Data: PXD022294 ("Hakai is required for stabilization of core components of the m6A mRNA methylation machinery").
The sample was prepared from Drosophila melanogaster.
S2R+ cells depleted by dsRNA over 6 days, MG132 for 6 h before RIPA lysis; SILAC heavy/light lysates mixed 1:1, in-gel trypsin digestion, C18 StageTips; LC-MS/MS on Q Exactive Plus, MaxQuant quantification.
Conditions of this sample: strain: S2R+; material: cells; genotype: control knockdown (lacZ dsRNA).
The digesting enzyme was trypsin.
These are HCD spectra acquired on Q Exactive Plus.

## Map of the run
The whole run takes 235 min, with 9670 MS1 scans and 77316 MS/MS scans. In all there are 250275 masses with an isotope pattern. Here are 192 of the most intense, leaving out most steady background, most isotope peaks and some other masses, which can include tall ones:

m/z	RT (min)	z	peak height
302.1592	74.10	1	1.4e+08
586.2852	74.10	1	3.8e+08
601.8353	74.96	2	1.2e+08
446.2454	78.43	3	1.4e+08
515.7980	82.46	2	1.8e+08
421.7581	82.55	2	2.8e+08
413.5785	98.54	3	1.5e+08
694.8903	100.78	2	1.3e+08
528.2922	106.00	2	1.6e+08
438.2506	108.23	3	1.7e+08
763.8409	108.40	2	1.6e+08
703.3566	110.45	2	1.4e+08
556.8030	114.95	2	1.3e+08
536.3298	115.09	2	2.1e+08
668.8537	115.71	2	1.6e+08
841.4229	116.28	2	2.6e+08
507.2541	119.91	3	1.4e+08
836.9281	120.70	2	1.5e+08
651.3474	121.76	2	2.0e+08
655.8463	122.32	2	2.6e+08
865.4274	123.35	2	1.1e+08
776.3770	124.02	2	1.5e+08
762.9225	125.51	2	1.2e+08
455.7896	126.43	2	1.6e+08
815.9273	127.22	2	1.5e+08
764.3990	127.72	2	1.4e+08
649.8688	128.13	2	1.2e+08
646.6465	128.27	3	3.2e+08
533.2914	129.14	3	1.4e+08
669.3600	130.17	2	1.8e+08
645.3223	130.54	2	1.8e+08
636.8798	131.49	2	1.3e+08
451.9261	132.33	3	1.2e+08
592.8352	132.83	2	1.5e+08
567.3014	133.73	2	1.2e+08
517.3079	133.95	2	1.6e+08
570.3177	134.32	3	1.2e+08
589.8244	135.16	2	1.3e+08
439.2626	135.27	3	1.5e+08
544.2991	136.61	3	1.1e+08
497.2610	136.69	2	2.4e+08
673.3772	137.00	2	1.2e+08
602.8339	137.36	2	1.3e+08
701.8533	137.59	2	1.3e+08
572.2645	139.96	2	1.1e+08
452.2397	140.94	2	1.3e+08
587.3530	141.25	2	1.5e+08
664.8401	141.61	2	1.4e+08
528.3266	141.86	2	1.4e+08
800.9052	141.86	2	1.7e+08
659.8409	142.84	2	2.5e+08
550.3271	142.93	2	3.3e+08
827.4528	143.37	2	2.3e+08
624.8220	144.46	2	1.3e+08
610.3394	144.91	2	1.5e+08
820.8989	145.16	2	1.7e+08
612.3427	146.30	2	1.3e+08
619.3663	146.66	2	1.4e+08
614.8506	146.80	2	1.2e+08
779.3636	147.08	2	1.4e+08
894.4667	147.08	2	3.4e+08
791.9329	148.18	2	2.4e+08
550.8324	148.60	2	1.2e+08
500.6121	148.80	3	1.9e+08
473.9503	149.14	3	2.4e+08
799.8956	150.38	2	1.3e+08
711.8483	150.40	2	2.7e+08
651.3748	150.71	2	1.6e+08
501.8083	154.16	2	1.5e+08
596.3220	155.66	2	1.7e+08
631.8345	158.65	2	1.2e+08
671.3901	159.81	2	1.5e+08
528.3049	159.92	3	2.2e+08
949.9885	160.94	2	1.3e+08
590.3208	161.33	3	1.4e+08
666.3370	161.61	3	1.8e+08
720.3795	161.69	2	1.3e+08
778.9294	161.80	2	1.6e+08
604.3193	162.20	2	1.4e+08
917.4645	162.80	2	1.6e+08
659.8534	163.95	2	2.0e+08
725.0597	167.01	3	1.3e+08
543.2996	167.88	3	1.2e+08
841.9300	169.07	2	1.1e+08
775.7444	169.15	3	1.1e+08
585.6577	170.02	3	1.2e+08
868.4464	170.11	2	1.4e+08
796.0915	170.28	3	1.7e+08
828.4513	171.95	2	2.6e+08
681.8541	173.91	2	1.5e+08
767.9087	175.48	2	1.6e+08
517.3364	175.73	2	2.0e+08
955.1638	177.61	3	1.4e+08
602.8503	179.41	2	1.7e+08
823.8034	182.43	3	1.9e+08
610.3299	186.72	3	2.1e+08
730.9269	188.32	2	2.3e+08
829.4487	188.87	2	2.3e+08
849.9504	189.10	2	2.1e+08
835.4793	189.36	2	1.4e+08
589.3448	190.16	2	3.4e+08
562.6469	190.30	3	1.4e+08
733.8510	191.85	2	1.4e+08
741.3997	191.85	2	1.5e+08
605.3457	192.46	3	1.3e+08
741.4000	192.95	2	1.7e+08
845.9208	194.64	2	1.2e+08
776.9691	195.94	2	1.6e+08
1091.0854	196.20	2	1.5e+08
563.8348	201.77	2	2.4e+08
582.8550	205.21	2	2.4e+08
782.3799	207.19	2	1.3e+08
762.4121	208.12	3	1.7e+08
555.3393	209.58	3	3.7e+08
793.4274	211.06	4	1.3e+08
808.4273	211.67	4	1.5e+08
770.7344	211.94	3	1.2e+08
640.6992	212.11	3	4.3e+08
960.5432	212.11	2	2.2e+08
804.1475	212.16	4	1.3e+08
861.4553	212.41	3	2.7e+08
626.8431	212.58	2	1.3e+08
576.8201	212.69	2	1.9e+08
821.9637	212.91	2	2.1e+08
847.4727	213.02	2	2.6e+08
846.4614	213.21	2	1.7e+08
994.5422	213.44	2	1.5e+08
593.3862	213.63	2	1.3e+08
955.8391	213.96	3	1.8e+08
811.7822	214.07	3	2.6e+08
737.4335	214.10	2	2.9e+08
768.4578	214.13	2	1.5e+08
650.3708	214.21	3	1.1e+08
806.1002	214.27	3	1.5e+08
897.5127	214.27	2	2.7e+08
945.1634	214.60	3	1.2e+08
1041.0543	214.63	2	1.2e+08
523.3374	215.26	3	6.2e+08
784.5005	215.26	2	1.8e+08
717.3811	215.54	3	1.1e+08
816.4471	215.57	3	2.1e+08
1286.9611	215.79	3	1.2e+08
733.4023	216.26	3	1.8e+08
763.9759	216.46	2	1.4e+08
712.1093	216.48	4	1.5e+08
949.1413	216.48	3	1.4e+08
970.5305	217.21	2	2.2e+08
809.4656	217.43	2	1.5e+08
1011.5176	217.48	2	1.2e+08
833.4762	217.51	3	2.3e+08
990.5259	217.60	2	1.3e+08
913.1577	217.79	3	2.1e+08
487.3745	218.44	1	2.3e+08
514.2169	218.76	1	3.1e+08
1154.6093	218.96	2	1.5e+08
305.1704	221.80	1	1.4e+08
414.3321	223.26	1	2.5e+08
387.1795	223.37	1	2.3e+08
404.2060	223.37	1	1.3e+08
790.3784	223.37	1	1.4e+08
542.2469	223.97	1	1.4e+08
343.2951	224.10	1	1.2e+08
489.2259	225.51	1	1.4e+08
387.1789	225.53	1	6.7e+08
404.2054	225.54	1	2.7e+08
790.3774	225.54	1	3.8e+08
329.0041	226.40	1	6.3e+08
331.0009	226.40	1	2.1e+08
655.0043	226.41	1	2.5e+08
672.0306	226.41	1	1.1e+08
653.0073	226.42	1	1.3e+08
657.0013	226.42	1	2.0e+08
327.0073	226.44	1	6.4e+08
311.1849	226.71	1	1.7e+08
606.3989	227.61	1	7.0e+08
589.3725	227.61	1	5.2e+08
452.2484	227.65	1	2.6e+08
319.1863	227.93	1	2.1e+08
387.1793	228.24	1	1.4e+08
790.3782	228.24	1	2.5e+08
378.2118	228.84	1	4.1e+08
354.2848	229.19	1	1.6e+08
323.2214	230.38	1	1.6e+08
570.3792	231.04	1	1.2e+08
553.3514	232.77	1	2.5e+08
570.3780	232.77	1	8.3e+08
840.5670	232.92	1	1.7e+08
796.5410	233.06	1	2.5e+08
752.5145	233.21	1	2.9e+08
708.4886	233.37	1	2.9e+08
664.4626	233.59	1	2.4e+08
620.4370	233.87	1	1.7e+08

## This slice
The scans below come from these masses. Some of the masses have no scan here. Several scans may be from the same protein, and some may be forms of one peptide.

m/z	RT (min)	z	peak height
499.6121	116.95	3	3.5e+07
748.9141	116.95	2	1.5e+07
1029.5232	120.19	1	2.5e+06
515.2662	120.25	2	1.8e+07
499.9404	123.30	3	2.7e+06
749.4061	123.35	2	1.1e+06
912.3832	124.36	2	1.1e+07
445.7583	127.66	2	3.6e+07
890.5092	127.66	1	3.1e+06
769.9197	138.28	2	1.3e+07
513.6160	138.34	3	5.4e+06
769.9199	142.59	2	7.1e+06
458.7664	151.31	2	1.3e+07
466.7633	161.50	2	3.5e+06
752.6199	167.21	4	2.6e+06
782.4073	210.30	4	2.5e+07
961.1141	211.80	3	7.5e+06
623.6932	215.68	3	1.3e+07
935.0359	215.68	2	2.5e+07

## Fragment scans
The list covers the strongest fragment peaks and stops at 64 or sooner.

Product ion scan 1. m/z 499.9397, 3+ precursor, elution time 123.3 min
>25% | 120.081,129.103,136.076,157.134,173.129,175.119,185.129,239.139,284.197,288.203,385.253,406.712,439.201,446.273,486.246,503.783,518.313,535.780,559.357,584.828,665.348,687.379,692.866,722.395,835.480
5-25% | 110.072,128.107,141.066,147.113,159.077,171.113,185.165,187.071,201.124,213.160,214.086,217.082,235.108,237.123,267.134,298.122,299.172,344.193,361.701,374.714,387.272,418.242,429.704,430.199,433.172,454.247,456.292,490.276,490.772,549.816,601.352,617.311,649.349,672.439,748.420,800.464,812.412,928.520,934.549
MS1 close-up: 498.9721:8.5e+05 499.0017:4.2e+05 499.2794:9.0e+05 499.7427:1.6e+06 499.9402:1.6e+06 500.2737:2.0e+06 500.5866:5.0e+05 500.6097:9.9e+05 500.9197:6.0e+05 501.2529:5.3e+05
Plausible peptides:
1. LSESFVIHQ(deam)APIR (prob. 98%)
Source protein: UDP-glucose:glycoprotein glucosyltransferase (Uggt, Q09332)
Annotation: 175.119 (y1) | 288.203 (y2) | 385.253 (y3) | 456.292 (y4) | 722.395 (y6) | 361.701 (y6 2+) | 835.480 (y7) | 418.242 (y7 2+) | 934.549 (y8) | 584.828 (y10 2+) | 649.349 (y11 2+) | 692.866 (y12 2+) | 201.124 (b2) | 173.129 (a2) | 110.072 (imm. H) | 120.081 (imm. F)

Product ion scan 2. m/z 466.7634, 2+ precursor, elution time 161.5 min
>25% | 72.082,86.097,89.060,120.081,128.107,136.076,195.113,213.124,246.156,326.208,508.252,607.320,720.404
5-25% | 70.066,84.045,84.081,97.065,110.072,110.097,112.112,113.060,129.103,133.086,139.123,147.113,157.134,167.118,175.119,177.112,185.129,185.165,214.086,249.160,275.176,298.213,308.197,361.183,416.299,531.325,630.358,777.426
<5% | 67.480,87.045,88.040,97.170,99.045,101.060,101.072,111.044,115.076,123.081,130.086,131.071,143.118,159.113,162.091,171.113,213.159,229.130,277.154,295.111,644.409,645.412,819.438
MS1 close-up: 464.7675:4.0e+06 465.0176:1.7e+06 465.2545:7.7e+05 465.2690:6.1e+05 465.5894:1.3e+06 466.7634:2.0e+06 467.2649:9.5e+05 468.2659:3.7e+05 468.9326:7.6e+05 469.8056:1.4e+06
Plausible peptides:
1. (ac)-LGLVFDAR (prob. 80%)
2. something else (prob. 20%)
Source protein: UDP-glucose:glycoprotein glucosyltransferase (Uggt, Q09332), if the peptide is right
Annotation: 175.119 (y1) | 246.156 (y2) | 361.183 (y3) | 508.252 (y4) | 607.320 (y5) | 720.404 (y6) | 777.426 (y7) | 213.124 (b2) | 326.208 (b3) | 229.130 (y2-NH3) | 195.113 (b2-H2O) | 308.197 (b3-H2O) | 128.107 (a1) | 185.129 (a2) | 298.213 (a3) | 143.118 (internal-GL-CO) | 171.113 (internal-GL) | 185.165 (internal-LV-CO) | 213.159 (internal-LV) | 72.082 (imm. V) | 86.097 (imm. L/I) | 88.040 (imm. D) | 120.081 (imm. F)

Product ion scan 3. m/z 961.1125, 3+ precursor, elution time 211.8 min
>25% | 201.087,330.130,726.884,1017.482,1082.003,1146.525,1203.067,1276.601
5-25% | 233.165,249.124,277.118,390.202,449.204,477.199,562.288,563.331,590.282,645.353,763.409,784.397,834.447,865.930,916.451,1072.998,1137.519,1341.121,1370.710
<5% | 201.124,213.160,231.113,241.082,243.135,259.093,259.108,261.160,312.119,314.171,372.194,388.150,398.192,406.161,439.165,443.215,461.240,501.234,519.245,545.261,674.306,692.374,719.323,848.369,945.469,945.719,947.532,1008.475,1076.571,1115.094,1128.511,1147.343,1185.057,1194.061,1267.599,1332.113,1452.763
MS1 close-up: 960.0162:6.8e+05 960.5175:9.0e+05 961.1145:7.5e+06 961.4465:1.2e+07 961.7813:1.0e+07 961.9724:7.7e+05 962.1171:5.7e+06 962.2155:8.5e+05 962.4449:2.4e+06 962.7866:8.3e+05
Plausible peptides:
1. AEEFLEEDSTYDYGRELAAEFIQR (prob. 99%)
Source protein: UDP-glucose:glycoprotein glucosyltransferase (Uggt, Q09332)
Annotation: 563.331 (y4) | 692.374 (y5) | 763.409 (y6) | 834.447 (y7) | 947.532 (y8) | 1076.571 (y9) | 645.353 (y11 2+) | 1452.763 (y12) | 726.884 (y12 2+) | 784.397 (y13 2+) | 865.930 (y14 2+) | 916.451 (y15 2+) | 1017.482 (y17 2+) | 1082.003 (y18 2+) | 1146.525 (y19 2+) | 1203.067 (y20 2+) | 1276.601 (y21 2+) | 1341.121 (y22 2+) | 201.087 (b2) | 330.130 (b3) | 477.199 (b4) | 590.282 (b5) | 719.323 (b6) | 848.369 (b7) | 1008.475 (y17-H2O 2+) | 1072.998 (y18-H2O 2+) | 1137.519 (y19-H2O 2+) | 1194.061 (y20-H2O 2+) | 1267.599 (y21-H2O 2+) | 1332.113 (y22-H2O 2+) | 312.119 (b3-H2O) | 449.204 (a4) | 562.288 (a5) | 233.165 (internal-FL-CO) | 241.082 (internal-EE-H2O) | 243.135 (internal-LE) | 249.124 (internal-EF-CO) | 259.093 (internal-EE) | 259.108 (internal-EF-H2O) | 261.160 (internal-FL) | 277.118 (internal-EF) | 314.171 (internal-ELA) | 372.194 (internal-EFL-H2O) | 388.150 (internal-EEF-H2O) | 390.202 (internal-EFL) | 406.161 (internal-EEF) | 461.240 (internal-AEFI) | 519.245 (internal-EEFL)

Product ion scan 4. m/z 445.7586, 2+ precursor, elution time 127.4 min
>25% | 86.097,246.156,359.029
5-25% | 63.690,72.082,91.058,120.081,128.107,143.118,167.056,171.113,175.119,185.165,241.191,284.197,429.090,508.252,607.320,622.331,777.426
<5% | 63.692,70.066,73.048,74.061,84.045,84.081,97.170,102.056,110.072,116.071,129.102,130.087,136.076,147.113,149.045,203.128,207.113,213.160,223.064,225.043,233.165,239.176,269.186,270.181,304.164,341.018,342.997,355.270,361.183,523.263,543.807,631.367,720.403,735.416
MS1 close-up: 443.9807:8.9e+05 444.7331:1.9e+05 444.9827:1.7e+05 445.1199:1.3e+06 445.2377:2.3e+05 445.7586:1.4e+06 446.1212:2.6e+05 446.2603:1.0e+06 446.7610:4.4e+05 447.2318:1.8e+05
Plausible peptides:
1. LGLVFDAR (prob. 99%)
Source protein: UDP-glucose:glycoprotein glucosyltransferase (Uggt, Q09332)
Annotation: 175.119 (y1) | 246.156 (y2) | 361.183 (y3) | 508.252 (y4) | 607.320 (y5) | 304.164 (y5 2+) | 720.403 (y6) | 777.426 (y7) | 171.113 (b2) | 284.197 (b3) | 143.118 (a2) | 185.165 (internal-LV-CO) | 213.160 (internal-LV) | 270.181 (internal-GLV) | 72.082 (imm. V) | 86.097 (imm. L/I) | 120.081 (imm. F)

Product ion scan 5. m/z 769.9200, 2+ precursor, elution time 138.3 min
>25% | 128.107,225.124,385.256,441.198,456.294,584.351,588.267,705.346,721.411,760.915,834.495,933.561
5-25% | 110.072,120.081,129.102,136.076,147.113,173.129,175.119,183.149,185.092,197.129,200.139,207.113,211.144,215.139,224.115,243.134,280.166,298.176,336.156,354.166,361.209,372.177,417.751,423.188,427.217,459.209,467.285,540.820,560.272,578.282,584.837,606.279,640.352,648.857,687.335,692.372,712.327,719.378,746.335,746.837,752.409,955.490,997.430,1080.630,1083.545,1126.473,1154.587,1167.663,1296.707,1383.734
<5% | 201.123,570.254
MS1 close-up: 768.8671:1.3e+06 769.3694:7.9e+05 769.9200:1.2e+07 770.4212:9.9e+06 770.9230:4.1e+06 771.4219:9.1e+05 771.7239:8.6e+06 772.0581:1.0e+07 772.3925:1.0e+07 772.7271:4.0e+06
Against scan 1, the neutral mass is about 41.03 Da heavier. Shared peaks include that scan's y1, y3 and y4.
Plausible peptides:
1. (ac)-LSESFVIHQAPIR (prob. 90%)
Source protein: UDP-glucose:glycoprotein glucosyltransferase (Uggt, Q09332)
Annotation: 175.119 (y1) | 385.256 (y3) | 456.294 (y4) | 584.351 (y5) | 721.411 (y6) | 361.209 (y6 2+) | 834.495 (y7) | 417.751 (y7 2+) | 933.561 (y8) | 467.285 (y8 2+) | 1080.630 (y9) | 540.820 (y9 2+) | 1167.663 (y10) | 1296.707 (y11) | 648.857 (y11 2+) | 1383.734 (y12) | 692.372 (y12 2+) | 243.134 (b2) | 372.177 (b3) | 459.209 (b4) | 606.279 (b5) | 705.346 (b6) | 955.490 (b8) | 1083.545 (b9) | 1154.587 (b10) | 225.124 (b2-H2O) | 354.166 (b3-H2O) | 441.198 (b4-H2O) | 588.267 (b5-H2O) | 687.335 (b6-H2O) | 128.107 (a1) | 215.139 (a2) | 578.282 (a5) | 760.915 (precursor-H2O 2+) | 183.149 (internal-PI-CO) | 211.144 (internal-PI) | 110.072 (imm. H) | 120.081 (imm. F)

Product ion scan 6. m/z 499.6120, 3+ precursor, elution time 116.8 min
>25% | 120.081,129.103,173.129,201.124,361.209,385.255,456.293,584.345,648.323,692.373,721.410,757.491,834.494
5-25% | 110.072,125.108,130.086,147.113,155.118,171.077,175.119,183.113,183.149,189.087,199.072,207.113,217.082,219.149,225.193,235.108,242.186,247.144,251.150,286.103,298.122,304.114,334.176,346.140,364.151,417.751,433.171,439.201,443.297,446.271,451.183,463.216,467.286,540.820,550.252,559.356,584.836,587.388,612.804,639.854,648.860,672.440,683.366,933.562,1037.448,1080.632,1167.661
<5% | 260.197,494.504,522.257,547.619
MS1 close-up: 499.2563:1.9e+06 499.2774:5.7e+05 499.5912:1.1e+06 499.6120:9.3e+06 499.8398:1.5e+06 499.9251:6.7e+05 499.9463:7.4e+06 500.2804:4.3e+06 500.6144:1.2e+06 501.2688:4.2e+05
Against scan 1, the neutral mass is about 0.98 Da lighter. Recurring here: that scan's b2, y1, y3 and y4. Shifted by that mass, divided by the ion's charge: scan 1's y6 to 721.410, y6 2+ to 361.209, y7 to 834.494, y7 2+ to 417.751, y8 to 933.562.
Plausible peptides:
1. LSESFVIHQAPIR (prob. 99%)
Source protein: UDP-glucose:glycoprotein glucosyltransferase (Uggt, Q09332)
Annotation: 175.119 (y1) | 385.255 (y3) | 456.293 (y4) | 721.410 (y6) | 361.209 (y6 2+) | 834.494 (y7) | 417.751 (y7 2+) | 933.562 (y8) | 467.286 (y8 2+) | 1080.632 (y9) | 540.820 (y9 2+) | 1167.661 (y10) | 648.860 (y11 2+) | 692.373 (y12 2+) | 201.124 (b2) | 639.854 (y11-H2O 2+) | 683.366 (y12-H2O 2+) | 183.113 (b2-H2O) | 173.129 (a2) | 189.087 (internal-SE-CO) | 199.072 (internal-SE-H2O) | 207.113 (internal-SF-CO) | 217.082 (internal-SE) | 219.149 (internal-FV-CO) | 235.108 (internal-SF) | 247.144 (internal-FV) | 251.150 (internal-IH) | 286.103 (internal-SES-H2O) | 304.114 (internal-SES) | 334.176 (internal-SFV) | 346.140 (internal-ESF-H2O) | 364.151 (internal-ESF) | 451.183 (internal-SESF) | 463.216 (internal-ESFV) | 110.072 (imm. H) | 120.081 (imm. F)

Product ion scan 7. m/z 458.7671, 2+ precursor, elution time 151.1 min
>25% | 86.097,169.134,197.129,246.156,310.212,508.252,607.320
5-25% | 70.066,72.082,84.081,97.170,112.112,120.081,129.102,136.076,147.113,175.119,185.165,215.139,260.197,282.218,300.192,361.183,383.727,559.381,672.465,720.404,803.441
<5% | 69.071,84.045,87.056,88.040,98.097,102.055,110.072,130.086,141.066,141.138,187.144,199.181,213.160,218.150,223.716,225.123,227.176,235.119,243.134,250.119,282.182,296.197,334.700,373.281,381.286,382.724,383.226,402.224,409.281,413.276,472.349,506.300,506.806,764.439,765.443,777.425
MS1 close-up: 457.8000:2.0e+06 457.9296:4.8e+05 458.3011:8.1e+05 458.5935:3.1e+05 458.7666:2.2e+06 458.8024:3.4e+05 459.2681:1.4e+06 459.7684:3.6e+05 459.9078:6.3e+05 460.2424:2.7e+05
Compared with scan 4, the neutral mass is about 26.02 Da heavier. Shared peaks include scan 4's y1, y2, y3, y4, y5, y6 and y7. Moved by the same mass: that scan's b2 to 197.129, b3 to 310.212.
Plausible peptides:
1. (+26)-LGLVFDAR (prob. 75%)
2. something else (prob. 25%)
Source protein: UDP-glucose:glycoprotein glucosyltransferase (Uggt, Q09332), if the peptide is right
Annotation: 175.119 (y1) | 246.156 (y2) | 361.183 (y3) | 508.252 (y4) | 607.320 (y5) | 720.404 (y6) | 777.425 (y7) | 197.129 (b2) | 310.212 (b3) | 409.281 (b4) | 112.112 (a1) | 169.134 (a2) | 282.218 (a3) | 381.286 (a4) | 185.165 (internal-LV-CO) | 213.160 (internal-LV) | 72.082 (imm. V) | 86.097 (imm. L/I) | 88.040 (imm. D) | 120.081 (imm. F)

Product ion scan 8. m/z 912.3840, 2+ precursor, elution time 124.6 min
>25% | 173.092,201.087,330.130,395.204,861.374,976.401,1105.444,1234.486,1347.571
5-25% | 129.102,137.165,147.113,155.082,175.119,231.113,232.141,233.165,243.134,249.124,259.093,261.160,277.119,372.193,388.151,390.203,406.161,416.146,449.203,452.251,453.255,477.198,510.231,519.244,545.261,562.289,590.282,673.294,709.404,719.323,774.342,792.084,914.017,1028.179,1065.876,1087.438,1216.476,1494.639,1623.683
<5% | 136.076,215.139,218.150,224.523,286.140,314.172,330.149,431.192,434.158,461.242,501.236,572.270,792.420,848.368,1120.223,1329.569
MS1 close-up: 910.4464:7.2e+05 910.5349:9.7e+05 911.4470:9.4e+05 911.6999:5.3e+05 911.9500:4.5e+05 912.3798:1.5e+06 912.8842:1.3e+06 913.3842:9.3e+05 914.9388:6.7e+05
Against scan 3, this peptide measures about 1057.56 Da lighter. Recurring here: scan 3's b2, b3, b4, b5, b6 and b7. Moved by the same mass: scan 3's y12 to 395.204 (y3 here).
Plausible peptides:
1. AEEFLEEDSTYDYGR (prob. 99%)
Source protein: UDP-glucose:glycoprotein glucosyltransferase (Uggt, Q09332)
Annotation: 175.119 (y1) | 232.141 (y2) | 395.204 (y3) | 510.231 (y4) | 673.294 (y5) | 774.342 (y6) | 861.374 (y7) | 431.192 (y7 2+) | 976.401 (y8) | 1105.444 (y9) | 1234.486 (y10) | 1347.571 (y11) | 1494.639 (y12) | 1623.683 (y13) | 201.087 (b2) | 330.130 (b3) | 477.198 (b4) | 590.282 (b5) | 719.323 (b6) | 848.368 (b7) | 1087.438 (y9-H2O) | 1216.476 (y10-H2O) | 1329.569 (y11-H2O) | 572.270 (b5-H2O) | 173.092 (a2) | 449.203 (a4) | 562.289 (a5) | 215.139 (internal-LE-CO) | 233.165 (internal-FL-CO) | 243.134 (internal-LE) | 249.124 (internal-EF-CO) | 259.093 (internal-EE) | 261.160 (internal-FL) | 277.119 (internal-EF) | 372.193 (internal-EFL-H2O) | 388.151 (internal-EEF-H2O) | 390.203 (internal-EFL) | 406.161 (internal-EEF) | 519.244 (internal-EEFL) | 136.076 (imm. Y)

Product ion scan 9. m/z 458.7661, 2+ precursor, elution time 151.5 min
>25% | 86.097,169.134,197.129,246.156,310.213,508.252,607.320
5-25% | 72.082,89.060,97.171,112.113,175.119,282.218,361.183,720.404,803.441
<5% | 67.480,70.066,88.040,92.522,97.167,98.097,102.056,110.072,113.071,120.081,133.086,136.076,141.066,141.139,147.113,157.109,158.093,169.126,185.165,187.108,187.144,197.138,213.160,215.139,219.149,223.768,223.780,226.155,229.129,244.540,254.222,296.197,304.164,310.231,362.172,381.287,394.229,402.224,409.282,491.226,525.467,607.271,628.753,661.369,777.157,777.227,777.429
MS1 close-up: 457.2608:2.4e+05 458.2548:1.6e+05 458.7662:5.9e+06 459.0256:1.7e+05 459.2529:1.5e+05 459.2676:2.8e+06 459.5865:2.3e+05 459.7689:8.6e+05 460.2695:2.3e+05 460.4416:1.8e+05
Plausible peptides:
1. (+26)-LGLVFDAR (prob. 45%)
2. something else (prob. 55%)
Source protein: UDP-glucose:glycoprotein glucosyltransferase (Uggt, Q09332), if the peptide is right
Annotation: 175.119 (y1) | 246.156 (y2) | 361.183 (y3) | 508.252 (y4) | 607.320 (y5) | 304.164 (y5 2+) | 720.404 (y6) | 777.429 (y7) | 197.129 (b2) | 310.213 (b3) | 409.282 (b4) | 157.109 (y1-H2O) | 158.093 (y1-NH3) | 229.129 (y2-NH3) | 491.226 (y4-NH3) | 112.113 (a1) | 169.134 (a2) | 282.218 (a3) | 381.287 (a4) | 185.165 (internal-LV-CO) | 213.160 (internal-LV) | 362.172 (internal-VFD) | 72.082 (imm. V) | 86.097 (imm. L/I) | 88.040 (imm. D) | 120.081 (imm. F)

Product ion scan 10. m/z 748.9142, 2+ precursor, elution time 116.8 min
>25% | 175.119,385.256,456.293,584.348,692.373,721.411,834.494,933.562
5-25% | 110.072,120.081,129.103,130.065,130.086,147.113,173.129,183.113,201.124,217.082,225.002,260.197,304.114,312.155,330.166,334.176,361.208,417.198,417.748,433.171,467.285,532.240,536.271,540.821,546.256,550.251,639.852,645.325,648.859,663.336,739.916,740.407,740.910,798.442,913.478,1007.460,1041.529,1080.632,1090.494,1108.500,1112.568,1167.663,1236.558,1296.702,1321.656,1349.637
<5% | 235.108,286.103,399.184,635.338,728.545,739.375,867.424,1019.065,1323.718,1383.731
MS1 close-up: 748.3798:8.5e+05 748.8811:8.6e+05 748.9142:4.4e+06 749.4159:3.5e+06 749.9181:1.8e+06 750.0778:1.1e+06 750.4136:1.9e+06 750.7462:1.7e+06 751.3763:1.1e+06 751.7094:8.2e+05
Same neutral mass as scan 6, in a different charge state and at about the same time. Recurring here: that scan's y7 2+, y8, y8 2+, y9, y9 2+, y10, y11 2+ and y12 2+.
Plausible peptides:
1. LSESFVIHQAPIR (prob. 99%)
Source protein: UDP-glucose:glycoprotein glucosyltransferase (Uggt, Q09332)
Annotation: 175.119 (y1) | 385.256 (y3) | 456.293 (y4) | 584.348 (y5) | 721.411 (y6) | 361.208 (y6 2+) | 834.494 (y7) | 417.748 (y7 2+) | 933.562 (y8) | 467.285 (y8 2+) | 1080.632 (y9) | 540.821 (y9 2+) | 1167.663 (y10) | 1296.702 (y11) | 648.859 (y11 2+) | 1383.731 (y12) | 692.373 (y12 2+) | 201.124 (b2) | 330.166 (b3) | 417.198 (b4) | 663.336 (b6) | 913.478 (b8) | 1041.529 (b9) | 1112.568 (b10) | 639.852 (y11-H2O 2+) | 183.113 (b2-H2O) | 312.155 (b3-H2O) | 399.184 (b4-H2O) | 546.256 (b5-H2O) | 645.325 (b6-H2O) | 173.129 (a2) | 635.338 (a6) | 739.916 (precursor-H2O 2+) | 740.407 (precursor-NH3 2+) | 217.082 (internal-SE) | 235.108 (internal-SF) | 286.103 (internal-SES-H2O) | 304.114 (internal-SES) | 334.176 (internal-SFV) | 110.072 (imm. H) | 120.081 (imm. F) | 740.910 (precursor-NH3 2+ M+1)

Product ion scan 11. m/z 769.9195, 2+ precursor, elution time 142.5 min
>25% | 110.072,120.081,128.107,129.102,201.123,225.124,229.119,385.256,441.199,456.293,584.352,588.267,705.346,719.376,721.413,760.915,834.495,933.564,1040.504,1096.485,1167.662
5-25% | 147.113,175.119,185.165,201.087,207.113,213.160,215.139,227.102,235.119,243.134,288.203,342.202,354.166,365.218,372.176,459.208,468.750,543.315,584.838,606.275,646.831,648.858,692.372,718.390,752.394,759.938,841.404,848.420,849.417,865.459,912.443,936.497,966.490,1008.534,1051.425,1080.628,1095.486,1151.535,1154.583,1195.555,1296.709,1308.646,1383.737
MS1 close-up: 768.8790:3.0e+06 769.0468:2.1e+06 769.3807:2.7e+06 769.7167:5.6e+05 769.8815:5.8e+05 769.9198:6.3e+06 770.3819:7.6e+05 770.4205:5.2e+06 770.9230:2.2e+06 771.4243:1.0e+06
Same precursor as scan 5, but 4 min later. Shared peaks include scan 5's y7, y8, y9, y10, y11, y11 2+, y12 and y12 2+.
Plausible peptides:
1. (ac)-LSESFVIHQAPIR (prob. 90%)
Source protein: UDP-glucose:glycoprotein glucosyltransferase (Uggt, Q09332)
Annotation: 175.119 (y1) | 288.203 (y2) | 385.256 (y3) | 456.293 (y4) | 584.352 (y5) | 721.413 (y6) | 834.495 (y7) | 933.564 (y8) | 1080.628 (y9) | 1167.662 (y10) | 1296.709 (y11) | 648.858 (y11 2+) | 1383.737 (y12) | 692.372 (y12 2+) | 243.134 (b2) | 372.176 (b3) | 459.208 (b4) | 606.275 (b5) | 705.346 (b6) | 1154.583 (b10) | 225.124 (b2-H2O) | 354.166 (b3-H2O) | 441.199 (b4-H2O) | 588.267 (b5-H2O) | 128.107 (a1) | 215.139 (a2) | 760.915 (precursor-H2O 2+) | 185.165 (internal-VI-CO) | 213.160 (internal-VI) | 110.072 (imm. H) | 120.081 (imm. F)

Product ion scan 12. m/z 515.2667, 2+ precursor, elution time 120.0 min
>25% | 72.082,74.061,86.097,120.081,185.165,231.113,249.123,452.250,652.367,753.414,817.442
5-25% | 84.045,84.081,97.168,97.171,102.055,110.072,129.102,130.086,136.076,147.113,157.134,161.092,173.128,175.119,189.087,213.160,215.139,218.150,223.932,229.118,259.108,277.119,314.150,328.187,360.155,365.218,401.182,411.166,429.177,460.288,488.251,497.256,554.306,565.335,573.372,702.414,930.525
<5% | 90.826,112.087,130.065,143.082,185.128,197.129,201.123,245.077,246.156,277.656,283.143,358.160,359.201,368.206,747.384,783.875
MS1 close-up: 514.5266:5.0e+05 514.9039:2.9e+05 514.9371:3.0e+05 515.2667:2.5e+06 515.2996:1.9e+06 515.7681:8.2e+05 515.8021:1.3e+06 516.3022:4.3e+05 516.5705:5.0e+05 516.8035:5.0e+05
Plausible peptides:
1. EFTSLSFAK (prob. 99%)
Source protein: UDP-glucose:glycoprotein glucosyltransferase (Uggt, Q09332)
Annotation: 147.113 (y1) | 218.150 (y2) | 365.218 (y3) | 452.250 (y4) | 565.335 (y5) | 652.367 (y6) | 753.414 (y7) | 277.119 (b2) | 129.102 (y1-H2O) | 130.086 (y1-NH3) | 201.123 (y2-NH3) | 368.206 (y7-H2O 2+) | 259.108 (b2-H2O) | 360.155 (b3-H2O) | 102.055 (a1) | 249.123 (a2) | 74.061 (imm. T) | 84.045 (imm. E-H2O) | 84.081 (imm. K-NH3) | 86.097 (imm. L/I) | 120.081 (imm. F)
Probably mixed in: VLDELTLAR, charge 2, m/z 515.30; its peaks: 175.119 (y1) | 213.160 (b2) | 246.156 (y2) | 328.187 (b3) | 460.288 (y4) | 573.372 (y5) | 702.414 (y6) | 817.442 (y7) | 930.525 (y8)

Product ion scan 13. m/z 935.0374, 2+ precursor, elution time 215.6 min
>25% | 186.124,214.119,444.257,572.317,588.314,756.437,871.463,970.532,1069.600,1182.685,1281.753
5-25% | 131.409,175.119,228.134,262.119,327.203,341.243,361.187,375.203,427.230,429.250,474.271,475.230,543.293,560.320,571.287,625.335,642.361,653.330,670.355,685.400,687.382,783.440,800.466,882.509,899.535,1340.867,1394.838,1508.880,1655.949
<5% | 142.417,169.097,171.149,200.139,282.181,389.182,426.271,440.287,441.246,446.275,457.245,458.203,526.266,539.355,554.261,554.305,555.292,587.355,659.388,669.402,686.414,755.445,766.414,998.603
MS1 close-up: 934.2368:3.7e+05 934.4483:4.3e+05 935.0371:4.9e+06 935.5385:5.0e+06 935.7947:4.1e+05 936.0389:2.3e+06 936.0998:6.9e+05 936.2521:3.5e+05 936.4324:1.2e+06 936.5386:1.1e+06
Plausible peptides:
1. NVFNLVLVVDALQPTAR (prob. 99%)
Source protein: UDP-glucose:glycoprotein glucosyltransferase (Uggt, Q09332)
Annotation: 175.119 (y1) | 444.257 (y4) | 572.317 (y5) | 685.400 (y6) | 756.437 (y7) | 871.463 (y8) | 970.532 (y9) | 1069.600 (y10) | 1182.685 (y11) | 1281.753 (y12) | 1394.838 (y13) | 1508.880 (y14) | 1655.949 (y15) | 214.119 (b2) | 361.187 (b3) | 475.230 (b4) | 588.314 (b5) | 687.382 (b6) | 800.466 (b7) | 899.535 (b8) | 998.603 (b9) | 427.230 (y4-NH3) | 554.305 (y5-H2O) | 555.292 (y5-NH3) | 458.203 (b4-NH3) | 571.287 (b5-NH3) | 670.355 (b6-NH3) | 783.440 (b7-NH3) | 882.509 (b8-NH3) | 186.124 (a2) | 560.320 (a5) | 659.388 (a6) | 200.139 (internal-NL-CO) | 228.134 (internal-NL) | 262.119 (internal-FN) | 327.203 (internal-NLV) | 375.203 (internal-FNL) | 440.287 (internal-NLVL) | 474.271 (internal-VFNL)

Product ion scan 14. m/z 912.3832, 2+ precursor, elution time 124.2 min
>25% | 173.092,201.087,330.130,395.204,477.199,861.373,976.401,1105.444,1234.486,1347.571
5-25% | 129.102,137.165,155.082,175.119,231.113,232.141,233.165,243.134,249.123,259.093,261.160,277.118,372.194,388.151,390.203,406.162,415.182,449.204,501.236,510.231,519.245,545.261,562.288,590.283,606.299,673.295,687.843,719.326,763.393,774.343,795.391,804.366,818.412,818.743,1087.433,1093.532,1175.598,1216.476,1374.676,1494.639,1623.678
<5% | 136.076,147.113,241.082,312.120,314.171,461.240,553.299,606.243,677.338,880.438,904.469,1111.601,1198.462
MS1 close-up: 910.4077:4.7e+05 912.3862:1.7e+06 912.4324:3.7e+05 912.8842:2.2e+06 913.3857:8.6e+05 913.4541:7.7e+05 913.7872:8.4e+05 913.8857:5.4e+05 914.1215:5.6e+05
Same precursor as scan 8 and at about the same time. The peaks in common include scan 8's y6, y7, y8, y9, y10, y11, y12 and y13.
Plausible peptides:
1. AEEFLEEDSTYDYGR (prob. 99%)
Source protein: UDP-glucose:glycoprotein glucosyltransferase (Uggt, Q09332)
Annotation: 175.119 (y1) | 232.141 (y2) | 395.204 (y3) | 510.231 (y4) | 673.295 (y5) | 774.343 (y6) | 861.373 (y7) | 976.401 (y8) | 1105.444 (y9) | 1234.486 (y10) | 1347.571 (y11) | 1494.639 (y12) | 1623.678 (y13) | 201.087 (b2) | 330.130 (b3) | 477.199 (b4) | 590.283 (b5) | 719.326 (b6) | 1087.433 (y9-H2O) | 1216.476 (y10-H2O) | 312.120 (b3-H2O) | 173.092 (a2) | 449.204 (a4) | 562.288 (a5) | 233.165 (internal-FL-CO) | 241.082 (internal-EE-H2O) | 243.134 (internal-LE) | 249.123 (internal-EF-CO) | 259.093 (internal-EE) | 261.160 (internal-FL) | 277.118 (internal-EF) | 372.194 (internal-EFL-H2O) | 388.151 (internal-EEF-H2O) | 390.203 (internal-EFL) | 406.162 (internal-EEF) | 519.245 (internal-EEFL) | 136.076 (imm. Y)

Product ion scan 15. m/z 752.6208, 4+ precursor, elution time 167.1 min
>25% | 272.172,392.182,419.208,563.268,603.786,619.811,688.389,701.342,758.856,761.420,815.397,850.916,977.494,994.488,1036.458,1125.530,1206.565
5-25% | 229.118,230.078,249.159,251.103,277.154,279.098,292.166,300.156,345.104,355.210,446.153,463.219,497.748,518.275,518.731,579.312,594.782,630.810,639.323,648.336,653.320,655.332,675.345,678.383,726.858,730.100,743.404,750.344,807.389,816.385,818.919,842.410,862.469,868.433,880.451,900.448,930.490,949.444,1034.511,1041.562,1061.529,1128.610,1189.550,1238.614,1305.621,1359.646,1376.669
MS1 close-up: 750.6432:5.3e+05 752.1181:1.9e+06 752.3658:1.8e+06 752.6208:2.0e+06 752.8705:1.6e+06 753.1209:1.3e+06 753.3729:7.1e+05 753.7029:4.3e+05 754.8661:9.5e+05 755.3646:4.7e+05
Plausible peptides:
1. AVYKGELTDNDVAIDYLMNQPHVM(ox)PR isolated at M+2 (prob. 99%)
Source protein: UDP-glucose:glycoprotein glucosyltransferase (Uggt, Q09332)
Annotation: 272.172 (y2) | 419.208 (y3) | 518.275 (y4) | 655.332 (y5) | 880.451 (y7) | 994.488 (y8) | 497.748 (y8 2+) | 1125.530 (y9) | 563.268 (y9 2+) | 1238.614 (y10) | 619.811 (y10 2+) | 701.342 (y11 2+) | 758.856 (y12 2+) | 815.397 (y13 2+) | 850.916 (y14 2+) | 900.448 (y15 2+) | 648.336 (b6) | 761.420 (b7) | 862.469 (b8) | 977.494 (b9) | 1206.565 (b11) | 603.786 (b11 2+) | 1305.621 (b12) | 653.320 (b12 2+) | 1376.669 (b13) | 355.210 (y3-CH4SO) | 688.389 (y6-CH4SO) | 930.490 (y8-CH4SO) | 1061.529 (y9-CH4SO) | 726.858 (y12-CH4SO 2+) | 750.344 (y12-NH3 2+) | 818.919 (y14-CH4SO 2+) | 842.410 (y14-NH3 2+) | 949.444 (y16-NH3 2+) | 743.404 (b7-H2O) | 594.782 (b11-H2O 2+) | 1359.646 (b13-NH3) | 229.118 (internal-ID) | 230.078 (internal-DN) | 249.159 (internal-YL-CO) | 251.103 (internal-DY-CO) | 277.154 (internal-YL) | 279.098 (internal-DY) | 292.166 (internal-YK) | 300.156 (internal-GEL) | 345.104 (internal-DND) | 392.182 (internal-IDY) | 446.153 (internal-TDND) | 463.219 (internal-AIDY)

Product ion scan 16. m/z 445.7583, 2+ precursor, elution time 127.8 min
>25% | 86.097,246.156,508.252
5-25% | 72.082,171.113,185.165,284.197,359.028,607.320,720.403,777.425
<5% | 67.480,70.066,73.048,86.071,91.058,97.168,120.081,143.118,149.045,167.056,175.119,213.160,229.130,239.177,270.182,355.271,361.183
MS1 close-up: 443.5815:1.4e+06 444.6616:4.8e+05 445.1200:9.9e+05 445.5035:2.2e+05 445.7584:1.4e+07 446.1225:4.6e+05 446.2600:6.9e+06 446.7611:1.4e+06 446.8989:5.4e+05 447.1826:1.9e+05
Same precursor as scan 4 and at about the same time. Recurring here: scan 4's b3, y1, y2, y3, y4, y5, y6 and y7.
Plausible peptides:
1. LGLVFDAR (prob. 99%)
Source protein: UDP-glucose:glycoprotein glucosyltransferase (Uggt, Q09332)
Annotation: 175.119 (y1) | 246.156 (y2) | 361.183 (y3) | 508.252 (y4) | 607.320 (y5) | 720.403 (y6) | 777.425 (y7) | 171.113 (b2) | 284.197 (b3) | 229.130 (y2-NH3) | 143.118 (a2) | 185.165 (internal-LV-CO) | 213.160 (internal-LV) | 270.182 (internal-GLV) | 72.082 (imm. V) | 86.097 (imm. L/I) | 120.081 (imm. F)

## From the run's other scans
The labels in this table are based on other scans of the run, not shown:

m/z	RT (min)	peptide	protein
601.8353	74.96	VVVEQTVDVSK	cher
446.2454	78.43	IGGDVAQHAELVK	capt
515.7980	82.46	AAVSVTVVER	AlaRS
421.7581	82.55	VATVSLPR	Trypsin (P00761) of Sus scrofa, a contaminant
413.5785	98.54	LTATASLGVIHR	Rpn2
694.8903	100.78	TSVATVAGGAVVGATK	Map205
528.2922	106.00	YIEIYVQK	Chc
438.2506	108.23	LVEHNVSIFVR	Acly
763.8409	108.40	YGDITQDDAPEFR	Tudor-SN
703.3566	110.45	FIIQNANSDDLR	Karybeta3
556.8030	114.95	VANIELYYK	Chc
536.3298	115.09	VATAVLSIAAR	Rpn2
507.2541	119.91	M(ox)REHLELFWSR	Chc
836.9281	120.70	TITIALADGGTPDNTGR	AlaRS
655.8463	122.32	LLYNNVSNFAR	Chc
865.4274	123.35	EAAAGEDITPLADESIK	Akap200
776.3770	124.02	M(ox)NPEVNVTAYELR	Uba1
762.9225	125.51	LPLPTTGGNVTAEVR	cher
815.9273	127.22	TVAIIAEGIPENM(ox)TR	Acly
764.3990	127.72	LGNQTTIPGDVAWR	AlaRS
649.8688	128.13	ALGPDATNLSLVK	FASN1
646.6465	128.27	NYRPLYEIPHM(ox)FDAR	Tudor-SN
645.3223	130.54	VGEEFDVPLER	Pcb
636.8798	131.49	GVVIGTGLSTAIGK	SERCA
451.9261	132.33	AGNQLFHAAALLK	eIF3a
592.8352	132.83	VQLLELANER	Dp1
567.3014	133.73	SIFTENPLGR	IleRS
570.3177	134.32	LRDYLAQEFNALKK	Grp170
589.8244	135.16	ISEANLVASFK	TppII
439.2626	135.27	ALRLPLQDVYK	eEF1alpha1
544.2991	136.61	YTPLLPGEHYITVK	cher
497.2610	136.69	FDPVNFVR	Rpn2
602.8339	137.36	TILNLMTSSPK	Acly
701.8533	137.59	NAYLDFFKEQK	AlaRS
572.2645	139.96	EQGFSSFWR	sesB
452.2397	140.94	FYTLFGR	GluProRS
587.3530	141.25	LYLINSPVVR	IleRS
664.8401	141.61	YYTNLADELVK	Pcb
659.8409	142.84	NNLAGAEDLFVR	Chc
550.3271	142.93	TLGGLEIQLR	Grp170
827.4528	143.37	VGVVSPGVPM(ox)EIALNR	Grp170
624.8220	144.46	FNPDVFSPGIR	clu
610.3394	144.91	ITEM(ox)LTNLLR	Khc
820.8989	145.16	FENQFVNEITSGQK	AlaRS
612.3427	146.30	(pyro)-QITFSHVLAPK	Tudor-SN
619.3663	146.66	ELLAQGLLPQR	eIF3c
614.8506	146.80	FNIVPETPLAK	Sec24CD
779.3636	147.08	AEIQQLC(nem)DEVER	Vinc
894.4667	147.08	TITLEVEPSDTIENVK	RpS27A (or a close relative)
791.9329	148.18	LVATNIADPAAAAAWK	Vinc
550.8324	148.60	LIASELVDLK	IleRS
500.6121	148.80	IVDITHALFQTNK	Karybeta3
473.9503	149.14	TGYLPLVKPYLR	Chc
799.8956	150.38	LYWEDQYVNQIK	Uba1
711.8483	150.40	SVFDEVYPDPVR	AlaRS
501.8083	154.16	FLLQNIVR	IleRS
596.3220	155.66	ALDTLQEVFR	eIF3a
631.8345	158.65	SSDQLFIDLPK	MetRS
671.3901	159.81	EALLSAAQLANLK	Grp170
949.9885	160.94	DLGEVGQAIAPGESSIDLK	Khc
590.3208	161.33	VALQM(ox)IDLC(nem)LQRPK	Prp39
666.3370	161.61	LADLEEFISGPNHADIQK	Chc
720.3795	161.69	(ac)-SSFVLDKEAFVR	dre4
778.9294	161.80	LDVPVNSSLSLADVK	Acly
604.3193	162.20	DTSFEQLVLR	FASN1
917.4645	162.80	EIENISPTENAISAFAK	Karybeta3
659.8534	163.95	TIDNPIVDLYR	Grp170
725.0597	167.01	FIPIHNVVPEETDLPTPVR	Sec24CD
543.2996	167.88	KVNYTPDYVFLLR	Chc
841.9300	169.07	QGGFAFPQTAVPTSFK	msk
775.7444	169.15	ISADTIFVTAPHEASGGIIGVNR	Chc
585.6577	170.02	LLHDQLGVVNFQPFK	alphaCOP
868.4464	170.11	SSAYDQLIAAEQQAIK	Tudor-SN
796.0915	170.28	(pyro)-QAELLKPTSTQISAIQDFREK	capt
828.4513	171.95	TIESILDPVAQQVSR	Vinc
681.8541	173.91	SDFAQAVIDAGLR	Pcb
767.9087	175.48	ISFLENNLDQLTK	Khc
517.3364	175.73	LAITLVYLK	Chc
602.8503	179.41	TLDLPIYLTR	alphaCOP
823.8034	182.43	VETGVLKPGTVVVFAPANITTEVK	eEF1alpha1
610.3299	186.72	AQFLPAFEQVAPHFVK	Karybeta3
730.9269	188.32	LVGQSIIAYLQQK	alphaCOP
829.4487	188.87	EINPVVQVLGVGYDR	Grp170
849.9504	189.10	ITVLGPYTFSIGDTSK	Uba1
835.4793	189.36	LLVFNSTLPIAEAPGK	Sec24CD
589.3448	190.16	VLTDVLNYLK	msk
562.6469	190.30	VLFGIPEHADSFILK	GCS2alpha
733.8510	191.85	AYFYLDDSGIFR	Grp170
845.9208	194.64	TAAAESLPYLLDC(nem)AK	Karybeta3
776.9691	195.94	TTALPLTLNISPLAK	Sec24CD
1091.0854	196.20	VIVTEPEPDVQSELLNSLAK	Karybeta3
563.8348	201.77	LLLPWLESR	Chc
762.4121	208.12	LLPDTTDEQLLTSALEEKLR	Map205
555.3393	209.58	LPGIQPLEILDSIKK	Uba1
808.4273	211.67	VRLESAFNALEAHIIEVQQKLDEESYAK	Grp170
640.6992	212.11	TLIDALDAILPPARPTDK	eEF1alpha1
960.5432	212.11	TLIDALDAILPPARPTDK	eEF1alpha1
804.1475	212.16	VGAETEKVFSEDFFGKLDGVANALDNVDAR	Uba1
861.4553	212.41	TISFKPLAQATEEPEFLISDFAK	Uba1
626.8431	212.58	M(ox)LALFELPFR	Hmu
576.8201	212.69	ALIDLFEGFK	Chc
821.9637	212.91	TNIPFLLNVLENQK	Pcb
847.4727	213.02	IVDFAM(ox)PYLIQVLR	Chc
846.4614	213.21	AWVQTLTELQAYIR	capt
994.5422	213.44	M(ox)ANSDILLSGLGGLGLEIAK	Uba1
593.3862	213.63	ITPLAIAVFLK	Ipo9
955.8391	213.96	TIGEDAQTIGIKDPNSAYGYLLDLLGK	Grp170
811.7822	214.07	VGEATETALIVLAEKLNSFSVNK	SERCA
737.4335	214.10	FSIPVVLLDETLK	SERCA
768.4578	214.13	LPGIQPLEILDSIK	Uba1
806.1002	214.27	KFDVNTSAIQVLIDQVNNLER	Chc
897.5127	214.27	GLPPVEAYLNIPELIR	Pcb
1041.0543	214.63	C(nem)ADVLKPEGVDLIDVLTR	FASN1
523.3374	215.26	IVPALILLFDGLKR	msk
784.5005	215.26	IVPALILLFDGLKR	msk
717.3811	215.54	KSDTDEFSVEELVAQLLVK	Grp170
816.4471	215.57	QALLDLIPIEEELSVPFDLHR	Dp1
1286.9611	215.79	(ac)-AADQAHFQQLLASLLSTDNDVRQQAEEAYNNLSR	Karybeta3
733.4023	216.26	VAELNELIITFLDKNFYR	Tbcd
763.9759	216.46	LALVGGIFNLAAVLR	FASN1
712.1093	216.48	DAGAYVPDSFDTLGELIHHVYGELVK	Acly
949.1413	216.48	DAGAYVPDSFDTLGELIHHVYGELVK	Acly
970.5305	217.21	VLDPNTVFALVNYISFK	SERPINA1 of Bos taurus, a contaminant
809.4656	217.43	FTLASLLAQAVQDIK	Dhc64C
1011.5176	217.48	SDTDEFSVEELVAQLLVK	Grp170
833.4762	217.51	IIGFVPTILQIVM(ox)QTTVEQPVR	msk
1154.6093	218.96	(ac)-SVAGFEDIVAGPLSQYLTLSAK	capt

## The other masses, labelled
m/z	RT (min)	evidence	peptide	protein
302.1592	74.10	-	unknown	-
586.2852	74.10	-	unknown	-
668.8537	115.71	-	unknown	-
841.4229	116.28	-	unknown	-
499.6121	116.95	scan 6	LSESFVIHQAPIR	Uggt
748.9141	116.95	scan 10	LSESFVIHQAPIR	Uggt
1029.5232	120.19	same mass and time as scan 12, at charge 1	EFTSLSFAK	Uggt
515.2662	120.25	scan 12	EFTSLSFAK	Uggt
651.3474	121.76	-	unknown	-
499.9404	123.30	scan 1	LSESFVIHQ(deam)APIR	Uggt
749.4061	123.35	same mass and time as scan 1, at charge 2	LSESFVIHQ(deam)APIR	Uggt
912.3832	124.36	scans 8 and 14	AEEFLEEDSTYDYGR	Uggt
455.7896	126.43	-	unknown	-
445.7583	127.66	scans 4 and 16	LGLVFDAR	Uggt
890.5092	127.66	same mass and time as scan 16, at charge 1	LGLVFDAR	Uggt
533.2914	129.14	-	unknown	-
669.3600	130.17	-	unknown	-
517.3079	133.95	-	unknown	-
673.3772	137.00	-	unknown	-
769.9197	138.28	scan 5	(ac)-LSESFVIHQAPIR	Uggt
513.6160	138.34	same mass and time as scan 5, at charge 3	(ac)-LSESFVIHQAPIR	Uggt
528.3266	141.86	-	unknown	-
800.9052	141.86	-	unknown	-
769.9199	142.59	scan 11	(ac)-LSESFVIHQAPIR	Uggt
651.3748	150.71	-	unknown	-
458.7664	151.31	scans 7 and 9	(+26)-LGLVFDAR (uncertain)	Uggt, if the peptide is right
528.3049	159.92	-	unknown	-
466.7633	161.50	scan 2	(ac)-LGLVFDAR (uncertain)	Uggt, if the peptide is right
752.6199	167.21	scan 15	AVYKGELTDNDVAIDYLMNQPHVM(ox)PR isolated at M+2	Uggt
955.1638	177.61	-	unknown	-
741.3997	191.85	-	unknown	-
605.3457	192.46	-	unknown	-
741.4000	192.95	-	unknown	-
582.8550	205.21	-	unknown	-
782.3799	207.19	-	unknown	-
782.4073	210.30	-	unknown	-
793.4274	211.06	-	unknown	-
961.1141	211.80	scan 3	AEEFLEEDSTYDYGRELAAEFIQR	Uggt
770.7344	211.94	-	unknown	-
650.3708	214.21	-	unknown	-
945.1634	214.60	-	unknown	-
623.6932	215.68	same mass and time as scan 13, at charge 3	NVFNLVLVVDALQPTAR	Uggt
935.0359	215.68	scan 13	NVFNLVLVVDALQPTAR	Uggt
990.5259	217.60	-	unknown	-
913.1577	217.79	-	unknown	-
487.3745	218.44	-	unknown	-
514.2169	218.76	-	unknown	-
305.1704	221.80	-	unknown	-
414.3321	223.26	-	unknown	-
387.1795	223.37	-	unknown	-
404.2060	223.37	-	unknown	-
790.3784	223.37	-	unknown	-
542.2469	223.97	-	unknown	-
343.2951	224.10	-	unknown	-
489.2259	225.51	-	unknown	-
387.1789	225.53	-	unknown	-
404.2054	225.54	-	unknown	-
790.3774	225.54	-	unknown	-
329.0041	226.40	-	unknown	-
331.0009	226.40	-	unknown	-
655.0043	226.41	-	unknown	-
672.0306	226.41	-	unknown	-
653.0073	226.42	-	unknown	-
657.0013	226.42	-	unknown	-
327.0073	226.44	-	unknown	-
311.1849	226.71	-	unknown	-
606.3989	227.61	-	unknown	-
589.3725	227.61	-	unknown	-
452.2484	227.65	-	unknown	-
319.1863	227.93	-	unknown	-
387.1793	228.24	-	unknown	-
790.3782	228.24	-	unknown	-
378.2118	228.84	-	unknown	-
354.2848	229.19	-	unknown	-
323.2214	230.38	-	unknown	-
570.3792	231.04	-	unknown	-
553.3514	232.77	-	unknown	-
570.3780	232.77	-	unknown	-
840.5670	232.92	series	likely a PEG-type polymer or detergent, one of a series with steps of C2H4O	-
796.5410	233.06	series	likely a PEG-type polymer or detergent, one of a series with steps of C2H4O	-
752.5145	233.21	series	likely a PEG-type polymer or detergent, one of a series with steps of C2H4O	-
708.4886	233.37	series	likely a PEG-type polymer or detergent, one of a series with steps of C2H4O	-
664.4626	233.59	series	likely a PEG-type polymer or detergent, one of a series with steps of C2H4O	-
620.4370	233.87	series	likely a PEG-type polymer or detergent, one of a series with steps of C2H4O	-

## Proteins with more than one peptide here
- Scans 1, 3, 4, 5, 6, 8, 10, 11, 12, 13, 14, 15 and 16: 7 peptides of UDP-glucose:glycoprotein glucosyltransferase (Uggt, Q09332). These scans cover residues 484-500, 505-525, 583-615 and 662-687 of its 1548 residues. Scans 2, 7 and 9 may belong here too.